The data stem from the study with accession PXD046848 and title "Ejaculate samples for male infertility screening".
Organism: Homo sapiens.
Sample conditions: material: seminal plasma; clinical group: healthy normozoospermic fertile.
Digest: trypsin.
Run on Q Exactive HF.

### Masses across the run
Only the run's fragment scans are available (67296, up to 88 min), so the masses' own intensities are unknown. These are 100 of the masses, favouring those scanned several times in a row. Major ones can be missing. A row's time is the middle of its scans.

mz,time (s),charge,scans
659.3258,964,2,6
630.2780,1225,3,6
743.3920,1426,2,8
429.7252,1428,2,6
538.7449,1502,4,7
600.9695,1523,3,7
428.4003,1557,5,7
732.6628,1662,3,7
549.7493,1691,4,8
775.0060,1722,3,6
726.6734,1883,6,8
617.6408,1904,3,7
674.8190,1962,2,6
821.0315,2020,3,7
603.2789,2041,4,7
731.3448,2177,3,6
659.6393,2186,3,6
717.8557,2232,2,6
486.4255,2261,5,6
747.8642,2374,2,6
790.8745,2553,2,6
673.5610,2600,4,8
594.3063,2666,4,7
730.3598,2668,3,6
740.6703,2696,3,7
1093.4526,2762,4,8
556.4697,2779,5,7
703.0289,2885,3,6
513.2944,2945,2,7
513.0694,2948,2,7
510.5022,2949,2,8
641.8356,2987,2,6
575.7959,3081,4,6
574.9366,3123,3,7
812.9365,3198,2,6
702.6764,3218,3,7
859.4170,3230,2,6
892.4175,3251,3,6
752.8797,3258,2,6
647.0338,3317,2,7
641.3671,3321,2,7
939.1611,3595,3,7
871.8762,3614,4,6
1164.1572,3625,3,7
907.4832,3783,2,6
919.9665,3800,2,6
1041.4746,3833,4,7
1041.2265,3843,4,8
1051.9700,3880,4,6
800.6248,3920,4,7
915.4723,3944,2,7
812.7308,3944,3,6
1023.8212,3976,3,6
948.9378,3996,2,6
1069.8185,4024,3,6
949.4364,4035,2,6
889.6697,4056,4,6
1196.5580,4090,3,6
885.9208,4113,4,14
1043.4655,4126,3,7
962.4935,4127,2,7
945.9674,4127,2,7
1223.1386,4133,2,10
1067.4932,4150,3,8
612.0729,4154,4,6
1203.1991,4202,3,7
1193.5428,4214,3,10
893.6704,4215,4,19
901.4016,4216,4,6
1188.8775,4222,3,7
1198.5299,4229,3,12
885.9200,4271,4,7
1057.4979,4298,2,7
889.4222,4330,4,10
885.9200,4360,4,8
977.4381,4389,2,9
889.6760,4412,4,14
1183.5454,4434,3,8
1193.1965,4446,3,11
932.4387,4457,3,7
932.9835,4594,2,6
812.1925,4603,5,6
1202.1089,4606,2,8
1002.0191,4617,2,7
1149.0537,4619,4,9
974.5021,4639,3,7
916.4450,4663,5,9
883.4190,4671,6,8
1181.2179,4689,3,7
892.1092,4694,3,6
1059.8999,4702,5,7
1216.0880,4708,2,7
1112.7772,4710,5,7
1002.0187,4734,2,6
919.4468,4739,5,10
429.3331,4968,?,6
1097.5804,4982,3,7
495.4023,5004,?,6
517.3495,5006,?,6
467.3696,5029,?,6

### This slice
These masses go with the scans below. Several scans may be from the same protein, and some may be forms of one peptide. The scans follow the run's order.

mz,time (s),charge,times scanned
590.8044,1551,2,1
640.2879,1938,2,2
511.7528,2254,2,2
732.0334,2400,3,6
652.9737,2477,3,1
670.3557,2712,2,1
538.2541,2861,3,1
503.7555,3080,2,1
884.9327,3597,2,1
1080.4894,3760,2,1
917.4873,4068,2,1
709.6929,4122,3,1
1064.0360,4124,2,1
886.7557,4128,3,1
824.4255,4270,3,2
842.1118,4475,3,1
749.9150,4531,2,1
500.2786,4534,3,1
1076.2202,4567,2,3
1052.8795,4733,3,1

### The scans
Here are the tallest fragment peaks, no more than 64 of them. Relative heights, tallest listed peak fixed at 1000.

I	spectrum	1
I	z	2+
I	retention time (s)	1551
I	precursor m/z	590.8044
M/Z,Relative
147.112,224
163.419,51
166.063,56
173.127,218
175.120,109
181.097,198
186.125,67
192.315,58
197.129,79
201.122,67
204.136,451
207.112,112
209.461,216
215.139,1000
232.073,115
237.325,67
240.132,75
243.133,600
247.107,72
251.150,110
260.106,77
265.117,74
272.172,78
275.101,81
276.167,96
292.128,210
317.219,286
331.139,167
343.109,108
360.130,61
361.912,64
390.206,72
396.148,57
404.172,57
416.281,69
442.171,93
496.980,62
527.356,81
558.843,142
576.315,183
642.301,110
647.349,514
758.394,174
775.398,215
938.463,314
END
Match: LEYQAC[+57.0215]VLGK, very high, 99%
Source protein: Testican-3 (SPOCK3, Q9BQ16)
Identified fragments: y1 = 147.11 | y2-H2O = 186.13 | y2 = 204.14 | a2 = 215.14 | AC[+57.0215] internal = 232.07 | b2 = 243.13 | C[+57.0215]V internal = 260.11 | YQ internal = 292.13 | y3 = 317.22 | AC[+57.0215]V internal = 331.14 | QAC[+57.0215] internal = 360.13 | y4 = 416.28 | y5 = 576.32 | y6 = 647.35 | y7-NH3 = 758.39 | y7 = 775.40 | y8 = 938.46

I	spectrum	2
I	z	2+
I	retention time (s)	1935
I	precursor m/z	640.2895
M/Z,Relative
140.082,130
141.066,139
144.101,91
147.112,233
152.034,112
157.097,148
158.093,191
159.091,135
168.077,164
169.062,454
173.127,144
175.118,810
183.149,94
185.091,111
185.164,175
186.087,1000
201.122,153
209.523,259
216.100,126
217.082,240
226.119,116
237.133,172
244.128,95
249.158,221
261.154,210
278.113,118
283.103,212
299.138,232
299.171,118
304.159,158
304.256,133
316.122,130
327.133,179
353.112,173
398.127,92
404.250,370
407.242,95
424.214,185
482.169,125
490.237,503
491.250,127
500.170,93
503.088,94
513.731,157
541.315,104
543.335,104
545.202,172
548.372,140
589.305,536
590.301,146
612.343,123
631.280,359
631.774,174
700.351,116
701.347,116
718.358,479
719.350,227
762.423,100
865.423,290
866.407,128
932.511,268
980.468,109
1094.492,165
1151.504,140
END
Match: QGDNFEVWER, very high, 99%
Source protein: Alpha-galactosidase A (GLA, P06280)
Identified fragments: a2 = 158.09 | W immonium = 159.09 | b2-H2O = 168.08 | b2-NH3 = 169.06 | y1 = 175.12 | b2 = 186.09 | b3-H2O = 283.10 | y2 = 304.16 | b4-NH3 = 398.13 | y6-H2O^2+ = 424.21 | y3 = 490.24 | b5-NH3 = 545.20 | y4 = 589.31 | p-H2O^2+ = 631.28 | p-NH3^2+ = 631.77 | y5-H2O = 700.35 | y5 = 718.36 | y6 = 865.42 | y8 = 1094.49 | y9 = 1151.50

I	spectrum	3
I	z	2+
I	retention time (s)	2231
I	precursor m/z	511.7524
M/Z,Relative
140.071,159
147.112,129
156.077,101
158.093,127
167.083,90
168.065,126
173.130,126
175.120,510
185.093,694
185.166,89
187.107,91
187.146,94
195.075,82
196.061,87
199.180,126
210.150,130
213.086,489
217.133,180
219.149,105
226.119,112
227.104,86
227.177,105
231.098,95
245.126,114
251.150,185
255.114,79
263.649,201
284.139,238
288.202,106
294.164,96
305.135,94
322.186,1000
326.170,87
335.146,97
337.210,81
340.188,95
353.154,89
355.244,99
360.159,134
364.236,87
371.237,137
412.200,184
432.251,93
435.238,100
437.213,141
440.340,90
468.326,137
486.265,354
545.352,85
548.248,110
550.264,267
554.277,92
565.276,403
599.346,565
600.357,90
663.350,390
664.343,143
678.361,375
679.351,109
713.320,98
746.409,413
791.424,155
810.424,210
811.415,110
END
Match: DPFLDM[+15.9949]IR, very high, 99%
Source protein: Protein WFDC9 (WFDC9, Q8NEX5)
Identified fragments: y1-NH3 = 158.09 | y1 = 175.12 | a2 = 185.09 | b2-H2O = 195.08 | b2 = 213.09 | y2 = 288.20 | b3 = 360.16 | y3-CH4SO = 371.24 | y3 = 435.24 | y4-CH4SO = 486.27 | y4 = 550.26 | y5 = 663.35 | y6 = 810.42

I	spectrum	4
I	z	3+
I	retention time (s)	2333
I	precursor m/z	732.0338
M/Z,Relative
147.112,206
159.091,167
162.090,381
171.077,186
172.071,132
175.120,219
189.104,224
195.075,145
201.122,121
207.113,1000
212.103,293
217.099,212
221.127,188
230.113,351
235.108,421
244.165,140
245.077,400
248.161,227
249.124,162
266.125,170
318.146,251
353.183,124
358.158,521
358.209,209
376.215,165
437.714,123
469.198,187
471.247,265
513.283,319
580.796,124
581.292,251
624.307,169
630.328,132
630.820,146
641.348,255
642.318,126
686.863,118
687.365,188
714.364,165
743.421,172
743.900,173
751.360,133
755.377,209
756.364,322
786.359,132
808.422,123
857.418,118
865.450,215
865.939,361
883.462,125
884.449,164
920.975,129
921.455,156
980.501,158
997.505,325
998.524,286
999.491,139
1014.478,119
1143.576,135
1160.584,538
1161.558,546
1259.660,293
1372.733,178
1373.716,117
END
Match: unidentified

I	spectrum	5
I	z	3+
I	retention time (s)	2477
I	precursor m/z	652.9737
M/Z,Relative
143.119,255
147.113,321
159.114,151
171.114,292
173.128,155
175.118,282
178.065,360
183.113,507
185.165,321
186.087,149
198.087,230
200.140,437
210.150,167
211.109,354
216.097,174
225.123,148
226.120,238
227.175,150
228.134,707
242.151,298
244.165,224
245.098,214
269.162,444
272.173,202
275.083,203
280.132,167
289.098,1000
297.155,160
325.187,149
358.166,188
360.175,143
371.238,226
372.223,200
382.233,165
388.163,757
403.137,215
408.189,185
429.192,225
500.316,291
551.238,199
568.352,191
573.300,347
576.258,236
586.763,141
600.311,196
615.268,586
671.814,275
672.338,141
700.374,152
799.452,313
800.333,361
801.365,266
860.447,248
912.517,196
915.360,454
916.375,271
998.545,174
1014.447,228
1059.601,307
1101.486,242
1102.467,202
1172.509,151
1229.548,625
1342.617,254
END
Match: LNC[+57.0215]QVIGASVDSHFC[+57.0215]HL, very high, 99%
Source protein: Peroxiredoxin-1 (PRDX1, Q06830)
Identified fragments: GAS-H2O internal = 198.09 | a2 = 200.14 | b2-NH3 = 211.11 | GAS internal = 216.10 | b2 = 228.13 | IGA internal = 242.15 | y2 = 269.16 | a3 = 360.18 | b3 = 388.16 | NC[+57.0215]Q internal = 403.14 | y3 = 429.19 | y9^2+ = 551.24 | y4 = 576.26 | y10^2+ = 586.76 | y11^2+ = 615.27 | y12^2+ = 671.81 | y7 = 915.36 | y8 = 1014.45 | y9 = 1101.49 | y10 = 1172.51 | y11 = 1229.55 | y12 = 1342.62

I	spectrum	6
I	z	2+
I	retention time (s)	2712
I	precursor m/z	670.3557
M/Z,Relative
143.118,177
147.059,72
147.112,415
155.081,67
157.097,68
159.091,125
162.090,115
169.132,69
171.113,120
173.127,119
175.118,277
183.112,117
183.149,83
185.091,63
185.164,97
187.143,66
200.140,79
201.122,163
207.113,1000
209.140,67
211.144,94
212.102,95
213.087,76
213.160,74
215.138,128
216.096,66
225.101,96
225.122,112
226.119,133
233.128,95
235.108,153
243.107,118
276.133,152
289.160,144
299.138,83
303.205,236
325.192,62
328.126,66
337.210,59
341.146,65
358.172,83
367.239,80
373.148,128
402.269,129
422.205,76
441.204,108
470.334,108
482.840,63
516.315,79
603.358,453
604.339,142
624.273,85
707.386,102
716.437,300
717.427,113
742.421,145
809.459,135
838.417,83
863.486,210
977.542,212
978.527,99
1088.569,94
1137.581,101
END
Match: SFQNFISNVGVK, very high, 99%
Source protein: Disintegrin and metalloproteinase domain-containing protein 32 (ADAM32, Q8TC27)
Identified fragments: y1 = 147.11 | a2 = 207.11 | b2 = 235.11 | y3 = 303.21 | SNVG internal = 358.17 | y4 = 402.27 | y5 = 516.32 | y6 = 603.36 | b5 = 624.27 | y7 = 716.44 | y8 = 863.49 | y9 = 977.54 | y10-NH3 = 1088.57

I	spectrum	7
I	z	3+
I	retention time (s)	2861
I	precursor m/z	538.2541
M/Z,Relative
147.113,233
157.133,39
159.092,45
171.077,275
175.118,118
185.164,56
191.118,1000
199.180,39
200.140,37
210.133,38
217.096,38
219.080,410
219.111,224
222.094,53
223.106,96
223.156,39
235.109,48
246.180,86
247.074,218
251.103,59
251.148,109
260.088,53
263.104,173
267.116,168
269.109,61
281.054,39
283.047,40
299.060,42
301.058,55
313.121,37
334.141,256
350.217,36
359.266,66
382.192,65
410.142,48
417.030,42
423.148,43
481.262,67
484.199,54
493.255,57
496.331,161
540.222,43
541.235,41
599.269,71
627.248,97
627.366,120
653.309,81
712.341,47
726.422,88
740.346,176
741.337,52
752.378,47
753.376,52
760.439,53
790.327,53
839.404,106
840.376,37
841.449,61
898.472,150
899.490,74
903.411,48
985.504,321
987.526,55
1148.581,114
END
Match: AFDMYSGDVMHLVK, very high, 99%
Source protein: Protein FAM3D (FAM3D, Q96BQ1)
Identified fragments: y1 = 147.11 | a2 = 191.12 | DM-CO internal = 219.08 | b2 = 219.11 | YS-CO internal = 223.11 | HL-CO internal = 223.16 | y2 = 246.18 | DM internal = 247.07 | YS internal = 251.10 | HL internal = 251.15 | SGD internal = 260.09 | b3 = 334.14 | HLV internal = 350.22 | y3 = 359.27 | MHL internal = 382.19 | YSGD internal = 423.15 | y9^2+ = 493.26 | y4 = 496.33 | y5 = 627.37 | y6 = 726.42 | y7 = 841.45 | y8 = 898.47 | y9 = 985.50 | y10 = 1148.58

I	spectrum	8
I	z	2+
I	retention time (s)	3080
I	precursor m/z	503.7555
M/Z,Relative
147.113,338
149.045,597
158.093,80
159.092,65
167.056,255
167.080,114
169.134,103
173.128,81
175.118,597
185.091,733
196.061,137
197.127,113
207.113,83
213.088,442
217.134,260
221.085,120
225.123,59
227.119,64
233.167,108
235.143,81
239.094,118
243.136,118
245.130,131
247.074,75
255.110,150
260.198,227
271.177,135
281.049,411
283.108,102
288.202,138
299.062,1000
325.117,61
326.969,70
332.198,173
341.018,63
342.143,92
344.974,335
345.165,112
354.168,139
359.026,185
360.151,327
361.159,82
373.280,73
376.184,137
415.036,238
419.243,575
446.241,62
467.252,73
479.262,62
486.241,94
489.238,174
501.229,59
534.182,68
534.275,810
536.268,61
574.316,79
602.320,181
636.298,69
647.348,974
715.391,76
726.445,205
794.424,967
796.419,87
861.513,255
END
Compared with scan 3, the neutral mass is about 15.99 Da lighter. The peaks in common include scan 3's b2, b3, y1 and y2. Moved by the same mass: that scan's y3 to 419.24, y4 to 534.28, y5 to 647.35, y6 to 794.42.
Match: DPFLDMIR, very high, 99%
Source protein: Protein WFDC9 (WFDC9, Q8NEX5)
Identified fragments: y1-NH3 = 158.09 | y1 = 175.12 | a2 = 185.09 | b2 = 213.09 | PF-CO internal = 217.13 | PF internal = 245.13 | DM internal = 247.07 | y2-NH3 = 271.18 | y2 = 288.20 | b3-H2O = 342.14 | b3 = 360.15 | FLD internal = 376.18 | y3 = 419.24 | y7^2+ = 446.24 | y4 = 534.28 | y5 = 647.35 | y6 = 794.42

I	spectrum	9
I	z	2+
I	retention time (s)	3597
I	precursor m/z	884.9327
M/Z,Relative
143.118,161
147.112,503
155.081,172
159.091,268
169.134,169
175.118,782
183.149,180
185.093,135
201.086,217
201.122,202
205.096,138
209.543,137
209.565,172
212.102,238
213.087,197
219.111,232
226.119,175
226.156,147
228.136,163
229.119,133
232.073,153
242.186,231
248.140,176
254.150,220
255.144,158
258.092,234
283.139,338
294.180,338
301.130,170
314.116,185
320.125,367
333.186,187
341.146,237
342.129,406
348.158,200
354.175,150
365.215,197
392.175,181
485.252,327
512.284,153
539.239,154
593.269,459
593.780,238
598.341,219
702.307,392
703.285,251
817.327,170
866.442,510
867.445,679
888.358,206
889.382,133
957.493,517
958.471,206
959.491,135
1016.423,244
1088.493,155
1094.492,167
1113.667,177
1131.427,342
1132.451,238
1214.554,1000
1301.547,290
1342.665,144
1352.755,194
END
Match: C[+39.9949]GLIKPC[+57.0215]PANYFAFK, moderate, 70%
Source protein: Protein FAM3D (FAM3D, Q96BQ1), if the peptide is right
Identified fragments: y1 = 147.11 | PAN internal = 283.14 | y2 = 294.18 | b3 = 314.12 | y3 = 365.22 | y4 = 512.28 | b10-NH3^2+ = 539.24 | PANYF internal = 593.27 | PC[+57.0215]PANY internal = 703.29 | y8 = 957.49 | b10 = 1094.49 | y10 = 1214.55 | y11 = 1342.67

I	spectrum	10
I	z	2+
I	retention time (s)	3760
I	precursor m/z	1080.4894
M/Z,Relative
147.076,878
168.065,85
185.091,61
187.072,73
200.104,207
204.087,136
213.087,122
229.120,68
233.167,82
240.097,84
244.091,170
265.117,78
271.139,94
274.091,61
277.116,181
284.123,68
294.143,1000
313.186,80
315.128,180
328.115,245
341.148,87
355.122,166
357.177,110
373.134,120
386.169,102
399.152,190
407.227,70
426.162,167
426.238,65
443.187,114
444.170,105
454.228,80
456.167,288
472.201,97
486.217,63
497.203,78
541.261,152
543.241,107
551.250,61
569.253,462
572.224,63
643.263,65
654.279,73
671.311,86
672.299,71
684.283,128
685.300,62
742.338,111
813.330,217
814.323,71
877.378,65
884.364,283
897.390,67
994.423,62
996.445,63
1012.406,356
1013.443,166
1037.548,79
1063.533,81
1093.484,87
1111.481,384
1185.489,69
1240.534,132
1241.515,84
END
Match: DPDAGIDEAQVEQDAQALFQ, very high, 99%
Source protein: Annexin A5 (ANXA5, P08758)
Identified fragments: y1 = 147.08 | a2 = 185.09 | DA internal = 187.07 | AQ internal = 200.10 | b2 = 213.09 | ID internal = 229.12 | QD internal = 244.09 | AQA internal = 271.14 | y2-NH3 = 277.12 | PDA internal = 284.12 | y2 = 294.14 | QAL internal = 313.19 | QDA internal = 315.13 | b3 = 328.12 | PDAG internal = 341.15 | EQD-H2O internal = 355.12 | QVE internal = 357.18 | EQD internal = 373.13 | DAQA internal = 386.17 | b4 = 399.15 | y3 = 407.23 | QDAQ internal = 443.19 | DEAQ internal = 444.17 | PDAGI internal = 454.23 | b5 = 456.17 | VEQD internal = 472.20 | a6 = 541.26 | b6-H2O = 551.25 | b6 = 569.25 | b7 = 684.28 | b8 = 813.33 | b9 = 884.36 | b10-H2O = 994.42 | b10 = 1012.41 | b11-H2O = 1093.48 | b11 = 1111.48 | b12 = 1240.53

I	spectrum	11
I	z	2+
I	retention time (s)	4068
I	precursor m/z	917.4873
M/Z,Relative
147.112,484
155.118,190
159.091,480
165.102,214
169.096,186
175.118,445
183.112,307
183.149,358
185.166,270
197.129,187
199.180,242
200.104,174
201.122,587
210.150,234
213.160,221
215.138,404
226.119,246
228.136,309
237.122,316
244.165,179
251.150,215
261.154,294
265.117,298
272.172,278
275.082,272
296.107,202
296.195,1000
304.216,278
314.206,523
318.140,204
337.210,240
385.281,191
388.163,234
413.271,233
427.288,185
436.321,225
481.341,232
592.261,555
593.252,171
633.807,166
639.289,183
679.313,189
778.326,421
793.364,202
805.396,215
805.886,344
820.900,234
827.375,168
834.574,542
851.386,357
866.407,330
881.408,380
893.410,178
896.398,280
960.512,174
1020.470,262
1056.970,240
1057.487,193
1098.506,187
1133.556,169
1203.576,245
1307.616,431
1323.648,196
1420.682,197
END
Match: VTIVLSSLELWSDENK at M+1, very high, 99%
Source protein: Disintegrin and metalloproteinase domain-containing protein 32 (ADAM32, Q8TC27)
Identified fragments: y1 = 147.11 | W immonium = 159.09 | b2-H2O = 183.11 | b2 = 201.12 | y2 = 261.15 | b3-H2O = 296.20 | b3 = 314.21 | a4 = 385.28 | b4 = 413.27 | TIVL internal = 427.29 | y5 = 592.26 | y6 = 778.33 | y8 = 1020.47 | y9 = 1133.56 | y10-NH3 = 1203.58 | y11 = 1307.62 | y12 = 1420.68

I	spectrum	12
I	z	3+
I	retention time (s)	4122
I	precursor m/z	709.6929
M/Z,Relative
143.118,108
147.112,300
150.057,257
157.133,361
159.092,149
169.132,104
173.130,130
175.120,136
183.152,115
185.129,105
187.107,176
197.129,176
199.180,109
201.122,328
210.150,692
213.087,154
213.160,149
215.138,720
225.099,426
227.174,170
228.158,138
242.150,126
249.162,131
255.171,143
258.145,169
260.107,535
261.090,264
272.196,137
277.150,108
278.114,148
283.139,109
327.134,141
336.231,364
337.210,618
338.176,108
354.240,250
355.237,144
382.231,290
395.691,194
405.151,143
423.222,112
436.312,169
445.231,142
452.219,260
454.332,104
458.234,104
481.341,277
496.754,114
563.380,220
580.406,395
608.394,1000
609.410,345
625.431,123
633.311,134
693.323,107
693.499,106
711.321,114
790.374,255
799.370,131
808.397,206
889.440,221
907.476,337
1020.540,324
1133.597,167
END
Match: SHINPTGTVLLQLENTMQM, high, 90%
Source protein: Alpha-galactosidase A (GLA, P06280)
Identified fragments: y1 = 150.06 | b2 = 225.10 | GTV internal = 258.15 | y2-H2O = 260.11 | y2-NH3 = 261.09 | y2 = 278.11 | b3 = 338.18 | b8-H2O^2+ = 395.69 | b9-H2O^2+ = 445.23 | b4 = 452.22 | b6-NH3 = 633.31 | b8-H2O = 790.37 | b8 = 808.40 | b9-H2O = 889.44 | b9 = 907.48 | b10 = 1020.54

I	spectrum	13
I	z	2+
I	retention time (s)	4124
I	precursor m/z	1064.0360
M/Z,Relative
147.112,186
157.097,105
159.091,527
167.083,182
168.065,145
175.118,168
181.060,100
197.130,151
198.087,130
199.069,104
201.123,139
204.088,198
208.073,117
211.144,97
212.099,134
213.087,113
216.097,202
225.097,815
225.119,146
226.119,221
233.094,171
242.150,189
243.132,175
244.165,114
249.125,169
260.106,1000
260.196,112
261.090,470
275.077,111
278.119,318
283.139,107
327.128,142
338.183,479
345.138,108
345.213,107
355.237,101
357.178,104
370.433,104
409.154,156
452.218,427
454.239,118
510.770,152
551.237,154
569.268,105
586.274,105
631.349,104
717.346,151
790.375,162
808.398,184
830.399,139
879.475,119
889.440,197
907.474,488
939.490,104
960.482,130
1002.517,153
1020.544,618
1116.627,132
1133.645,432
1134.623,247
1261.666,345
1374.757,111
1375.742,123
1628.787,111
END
The same neutral mass as scan 12, at another charge and at about the same time. Recurring here: scan 12's b2, b3, b4, b8, b9, b10 and y2.
Match: SHINPTGTVLLQLENTMQM, very high, 99%
Source protein: Alpha-galactosidase A (GLA, P06280)
Identified fragments: NT-H2O internal = 198.09 | TV internal = 201.12 | NT internal = 216.10 | b2 = 225.10 | TM internal = 233.09 | LQ internal = 242.15 | LE internal = 243.13 | y2-H2O = 260.11 | y2-NH3 = 261.09 | y2 = 278.12 | ENT-H2O internal = 327.13 | b3 = 338.18 | ENT internal = 345.14 | LEN internal = 357.18 | y3 = 409.15 | b4 = 452.22 | b9^2+ = 454.24 | b10^2+ = 510.77 | b12^2+ = 631.35 | b8-H2O = 790.38 | b8 = 808.40 | b9-H2O = 889.44 | b9 = 907.47 | b10-H2O = 1002.52 | b10 = 1020.54 | b11-NH3 = 1116.63 | b11 = 1133.65 | b12 = 1261.67 | b13 = 1374.76

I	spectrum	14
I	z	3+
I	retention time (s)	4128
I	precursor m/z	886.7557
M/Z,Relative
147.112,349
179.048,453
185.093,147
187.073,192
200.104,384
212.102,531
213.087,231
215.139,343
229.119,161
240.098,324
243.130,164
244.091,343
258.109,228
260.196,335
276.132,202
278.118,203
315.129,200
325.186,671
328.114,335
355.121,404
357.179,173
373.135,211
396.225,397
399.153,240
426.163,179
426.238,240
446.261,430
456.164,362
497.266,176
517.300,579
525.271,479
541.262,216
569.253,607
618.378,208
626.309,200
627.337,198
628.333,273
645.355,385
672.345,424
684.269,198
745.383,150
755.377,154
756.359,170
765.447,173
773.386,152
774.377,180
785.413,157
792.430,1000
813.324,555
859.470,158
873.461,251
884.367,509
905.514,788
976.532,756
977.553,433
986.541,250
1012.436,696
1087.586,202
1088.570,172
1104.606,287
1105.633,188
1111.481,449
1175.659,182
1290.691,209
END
Relative to scan 10, the neutral mass is about 498.28 Da heavier. The peaks in common include that scan's b2, b3, b4, b5, b6, b8, b9 and b11. Moved by the same mass: that scan's y1 to 645.36 (y6 here), y2 to 792.43 (y7 here), y3 to 905.51 (y8 here).
Match: DPDAGIDEAQVEQDAQALFQAGELK, very high, 99%
Source protein: Annexin A5 (ANXA5, P08758)
Identified fragments: y1 = 147.11 | a2 = 185.09 | DA internal = 187.07 | AQ internal = 200.10 | b2 = 213.09 | ID internal = 229.12 | EQ-H2O internal = 240.10 | QD internal = 244.09 | EQ internal = 258.11 | y2 = 260.20 | FQ internal = 276.13 | QDA internal = 315.13 | b3 = 328.11 | QVE internal = 357.18 | EQD internal = 373.14 | b4 = 399.15 | y4 = 446.26 | b5 = 456.16 | y5 = 517.30 | a6 = 541.26 | b6 = 569.25 | y6-H2O = 627.34 | y6-NH3 = 628.33 | y6 = 645.36 | y14^2+ = 774.38 | y7 = 792.43 | b8 = 813.32 | b9 = 884.37 | y8 = 905.51 | y9 = 976.53 | b10 = 1012.44 | y10-NH3 = 1087.59 | y10 = 1104.61 | b11 = 1111.48 | y11 = 1175.66 | y12 = 1290.69

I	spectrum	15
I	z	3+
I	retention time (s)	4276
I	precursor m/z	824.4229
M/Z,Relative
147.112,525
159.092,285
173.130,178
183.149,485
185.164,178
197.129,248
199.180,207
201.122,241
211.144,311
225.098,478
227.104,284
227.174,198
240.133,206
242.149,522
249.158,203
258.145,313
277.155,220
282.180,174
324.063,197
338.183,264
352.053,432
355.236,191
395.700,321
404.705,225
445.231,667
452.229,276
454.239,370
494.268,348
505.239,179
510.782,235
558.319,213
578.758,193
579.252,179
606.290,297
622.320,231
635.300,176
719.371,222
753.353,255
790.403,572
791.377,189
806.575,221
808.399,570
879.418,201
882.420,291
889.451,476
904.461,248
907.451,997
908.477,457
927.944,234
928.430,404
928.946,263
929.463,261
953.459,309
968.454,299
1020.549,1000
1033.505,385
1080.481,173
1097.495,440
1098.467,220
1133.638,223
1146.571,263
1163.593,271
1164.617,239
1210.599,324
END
Compared with scan 13, the neutral mass is about 344.19 Da heavier. Shared peaks include scan 13's b2, b3, b4, b8, b9^2+, b10, b10^2+ and b11. Shifted by that mass: scan 13's y2 to 622.32 (y5 here), y3 to 753.35 (y6 here).
Match: SHINPTGTVLLQLENTMQM[+15.9949]SLK, very high, 98%
Source protein: Alpha-galactosidase A (GLA, P06280)
Identified fragments: y1 = 147.11 | TV-CO internal = 173.13 | LL-CO internal = 199.18 | TV internal = 201.12 | b2 = 225.10 | LL internal = 227.17 | GTV-H2O internal = 240.13 | LQ internal = 242.15 | GTV internal = 258.15 | b3 = 338.18 | LLQ internal = 355.24 | b8-H2O^2+ = 395.70 | b8^2+ = 404.71 | b9-H2O^2+ = 445.23 | b4 = 452.23 | b9^2+ = 454.24 | y4 = 494.27 | b10^2+ = 510.78 | b11-H2O^2+ = 558.32 | y5 = 622.32 | y6 = 753.35 | b8-NH3 = 791.38 | b8 = 808.40 | b9-H2O = 889.45 | y8-CH4SO = 904.46 | b9 = 907.45 | y8 = 968.45 | b10 = 1020.55 | y9-CH4SO = 1033.51 | y9-NH3 = 1080.48 | y9 = 1097.50 | b11 = 1133.64 | y10 = 1210.60

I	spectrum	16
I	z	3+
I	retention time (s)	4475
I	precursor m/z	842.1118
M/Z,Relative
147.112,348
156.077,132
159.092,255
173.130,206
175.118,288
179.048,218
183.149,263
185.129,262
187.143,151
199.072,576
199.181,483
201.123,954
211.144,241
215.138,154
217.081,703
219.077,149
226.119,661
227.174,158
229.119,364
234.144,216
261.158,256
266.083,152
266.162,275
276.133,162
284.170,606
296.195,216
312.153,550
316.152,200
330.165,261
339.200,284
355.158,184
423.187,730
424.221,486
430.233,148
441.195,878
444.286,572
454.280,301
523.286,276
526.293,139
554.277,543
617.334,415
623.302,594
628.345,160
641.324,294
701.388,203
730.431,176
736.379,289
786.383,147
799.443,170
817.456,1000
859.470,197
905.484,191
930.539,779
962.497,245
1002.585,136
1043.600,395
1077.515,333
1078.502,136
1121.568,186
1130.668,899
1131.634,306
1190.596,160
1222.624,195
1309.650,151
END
Match: IISVEEDPLPQLLDGGFEQPLSK, high, 90%
Source protein: EF-hand calcium-binding domain-containing protein 4B (CRACR2A, Q9BSW2)
Identified fragments: y1 = 147.11 | a2 = 199.18 | b2 = 227.17 | y2 = 234.14 | b3-H2O = 296.20 | y4 = 444.29 | y6 = 701.39 | b7 = 786.38 | y8 = 905.48 | y9 = 962.50 | y10 = 1077.52 | y11 = 1190.60

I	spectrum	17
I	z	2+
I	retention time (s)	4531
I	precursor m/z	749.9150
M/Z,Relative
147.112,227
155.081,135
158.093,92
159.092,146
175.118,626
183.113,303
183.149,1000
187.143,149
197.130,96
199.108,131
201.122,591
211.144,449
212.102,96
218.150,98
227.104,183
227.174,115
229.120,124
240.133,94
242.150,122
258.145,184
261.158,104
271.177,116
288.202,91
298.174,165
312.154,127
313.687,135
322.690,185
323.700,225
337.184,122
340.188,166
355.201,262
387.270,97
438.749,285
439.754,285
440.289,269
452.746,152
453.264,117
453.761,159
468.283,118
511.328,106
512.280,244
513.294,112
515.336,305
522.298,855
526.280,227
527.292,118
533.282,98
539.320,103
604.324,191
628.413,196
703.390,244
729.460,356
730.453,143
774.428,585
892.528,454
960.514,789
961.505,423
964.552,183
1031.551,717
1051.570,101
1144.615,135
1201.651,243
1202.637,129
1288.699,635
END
Match: PLSGLAWAVAMINR, very high, 98%
Source protein: Alpha-galactosidase A (GLA, P06280)
Identified fragments: y1-NH3 = 158.09 | W immonium = 159.09 | y1 = 175.12 | LS-H2O internal = 183.11 | a2 = 183.15 | LS internal = 201.12 | b2 = 211.14 | LSG-H2O internal = 240.13 | GLA internal = 242.15 | LSG internal = 258.15 | b3 = 298.17 | b4-H2O = 337.18 | b4 = 355.20 | a5 = 440.29 | b5 = 468.28 | a6 = 511.33 | y4 = 533.28 | b6 = 539.32 | y5 = 604.32 | y6 = 703.39 | y7 = 774.43 | y8 = 960.51 | y9 = 1031.55 | y10 = 1144.62 | y11 = 1201.65 | y12 = 1288.70

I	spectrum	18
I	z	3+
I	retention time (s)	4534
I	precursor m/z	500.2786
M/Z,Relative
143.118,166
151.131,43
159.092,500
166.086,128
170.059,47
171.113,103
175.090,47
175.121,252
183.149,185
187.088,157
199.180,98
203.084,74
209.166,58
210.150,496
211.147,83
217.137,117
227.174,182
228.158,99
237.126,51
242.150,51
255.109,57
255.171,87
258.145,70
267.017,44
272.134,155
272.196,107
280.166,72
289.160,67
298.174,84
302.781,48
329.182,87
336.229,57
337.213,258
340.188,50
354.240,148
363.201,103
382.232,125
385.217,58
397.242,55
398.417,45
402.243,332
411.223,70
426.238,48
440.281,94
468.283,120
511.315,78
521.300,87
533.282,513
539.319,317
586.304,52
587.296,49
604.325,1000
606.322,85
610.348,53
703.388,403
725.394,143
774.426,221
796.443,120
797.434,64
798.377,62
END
The same neutral mass as scan 17, at another charge and at about the same time. Shared peaks include scan 17's b3, b5, b6, y1, y4, y5, y6 and y7.
Match: PLSGLAWAVAMINR, very high, 99%
Source protein: Alpha-galactosidase A (GLA, P06280)
Identified fragments: GL-CO internal = 143.12 | W immonium = 159.09 | GL internal = 171.11 | AM-CO internal = 175.09 | y1 = 175.12 | a2 = 183.15 | AM internal = 203.08 | b2 = 211.15 | GLA internal = 242.15 | LSG internal = 258.15 | y2-NH3 = 272.13 | b3-H2O = 280.17 | y2 = 289.16 | b3 = 298.17 | SGLA internal = 329.18 | y3-NH3 = 385.22 | y3 = 402.24 | b5 = 468.28 | b6-H2O = 521.30 | y4 = 533.28 | b6 = 539.32 | y5-NH3 = 587.30 | y5 = 604.33 | y6 = 703.39 | b7 = 725.39 | y7 = 774.43 | b8 = 796.44

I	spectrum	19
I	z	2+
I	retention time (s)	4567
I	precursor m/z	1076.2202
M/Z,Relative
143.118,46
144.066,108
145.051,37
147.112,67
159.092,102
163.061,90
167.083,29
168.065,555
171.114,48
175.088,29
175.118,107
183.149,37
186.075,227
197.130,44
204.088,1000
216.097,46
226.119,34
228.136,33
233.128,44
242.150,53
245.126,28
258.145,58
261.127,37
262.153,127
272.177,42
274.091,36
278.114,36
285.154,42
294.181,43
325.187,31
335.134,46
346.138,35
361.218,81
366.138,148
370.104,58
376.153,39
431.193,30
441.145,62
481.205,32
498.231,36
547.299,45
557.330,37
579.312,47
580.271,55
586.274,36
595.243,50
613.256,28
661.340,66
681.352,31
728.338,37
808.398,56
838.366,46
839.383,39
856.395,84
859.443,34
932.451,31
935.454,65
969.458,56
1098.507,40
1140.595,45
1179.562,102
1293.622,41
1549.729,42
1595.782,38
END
Match: none found

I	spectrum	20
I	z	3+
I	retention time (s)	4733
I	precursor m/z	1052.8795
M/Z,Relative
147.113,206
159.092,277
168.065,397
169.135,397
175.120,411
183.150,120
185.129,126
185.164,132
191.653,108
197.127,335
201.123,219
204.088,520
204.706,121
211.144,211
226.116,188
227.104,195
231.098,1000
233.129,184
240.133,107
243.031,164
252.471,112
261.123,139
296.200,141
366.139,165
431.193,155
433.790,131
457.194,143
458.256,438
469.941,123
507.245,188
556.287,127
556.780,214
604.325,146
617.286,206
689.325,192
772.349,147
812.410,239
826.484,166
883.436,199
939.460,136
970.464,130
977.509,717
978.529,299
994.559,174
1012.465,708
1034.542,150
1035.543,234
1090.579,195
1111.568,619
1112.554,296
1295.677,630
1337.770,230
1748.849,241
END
Match: SVHPYEVAEVIALPVEQGNFPYLQW[+15.9949]VR, low, 40%
Source protein: Protein CutA (CUTA, O60888), if the peptide is right
Identified fragments: W immonium = 159.09 | y1 = 175.12 | y3-H2O = 458.26 | b10^2+ = 556.29 | y4 = 604.33 | b7 = 812.41 | b8 = 883.44 | y7 = 977.51 | b9 = 1012.47 | b20^2+ = 1090.58 | b10 = 1111.57 | b12 = 1295.68 | y14 = 1748.85

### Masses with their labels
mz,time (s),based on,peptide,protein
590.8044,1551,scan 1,LEYQAC[+57.0215]VLGK,SPOCK3
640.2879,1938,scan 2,QGDNFEVWER,GLA
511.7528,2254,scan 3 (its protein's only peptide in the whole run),DPFLDM[+15.9949]IR,WFDC9 (rests on one peptide)
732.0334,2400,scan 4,no label,-
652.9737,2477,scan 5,LNC[+57.0215]QVIGASVDSHFC[+57.0215]HL,PRDX1
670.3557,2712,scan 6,SFQNFISNVGVK,ADAM32
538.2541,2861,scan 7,AFDMYSGDVMHLVK,FAM3D
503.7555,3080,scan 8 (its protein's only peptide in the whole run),DPFLDMIR,WFDC9 (rests on one peptide)
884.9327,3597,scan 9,C[+39.9949]GLIKPC[+57.0215]PANYFAFK (uncertain),"FAM3D, if the peptide is right"
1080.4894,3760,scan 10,DPDAGIDEAQVEQDAQALFQ,ANXA5
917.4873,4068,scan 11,VTIVLSSLELWSDENK at M+1,ADAM32
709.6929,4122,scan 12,SHINPTGTVLLQLENTMQM,GLA
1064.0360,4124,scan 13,SHINPTGTVLLQLENTMQM,GLA
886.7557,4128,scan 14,DPDAGIDEAQVEQDAQALFQAGELK,ANXA5
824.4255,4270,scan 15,SHINPTGTVLLQLENTMQM[+15.9949]SLK,GLA
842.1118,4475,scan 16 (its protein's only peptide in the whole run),IISVEEDPLPQLLDGGFEQPLSK,CRACR2A (rests on one peptide)
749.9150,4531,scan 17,PLSGLAWAVAMINR,GLA
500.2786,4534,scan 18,PLSGLAWAVAMINR,GLA
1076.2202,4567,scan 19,no label,-
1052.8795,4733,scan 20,SVHPYEVAEVIALPVEQGNFPYLQW[+15.9949]VR (only a guess),"CUTA, if the peptide is right"

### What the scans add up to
- Scans 2, 12, 13, 15, 17 and 18: 4 peptides of Alpha-galactosidase A (GLA, P06280). These scans cover residues 333-356 and 405-426 of its 429 residues.
- Scans 6 and 11: 2 peptides of Disintegrin and metalloproteinase domain-containing protein 32 (ADAM32, Q8TC27). These scans cover residues 229-244 and 366-377 of its 787 residues.
- Scans 10 and 14: 2 peptides of Annexin A5 (ANXA5, P08758). These scans cover residues 162-186 of its 320 residues.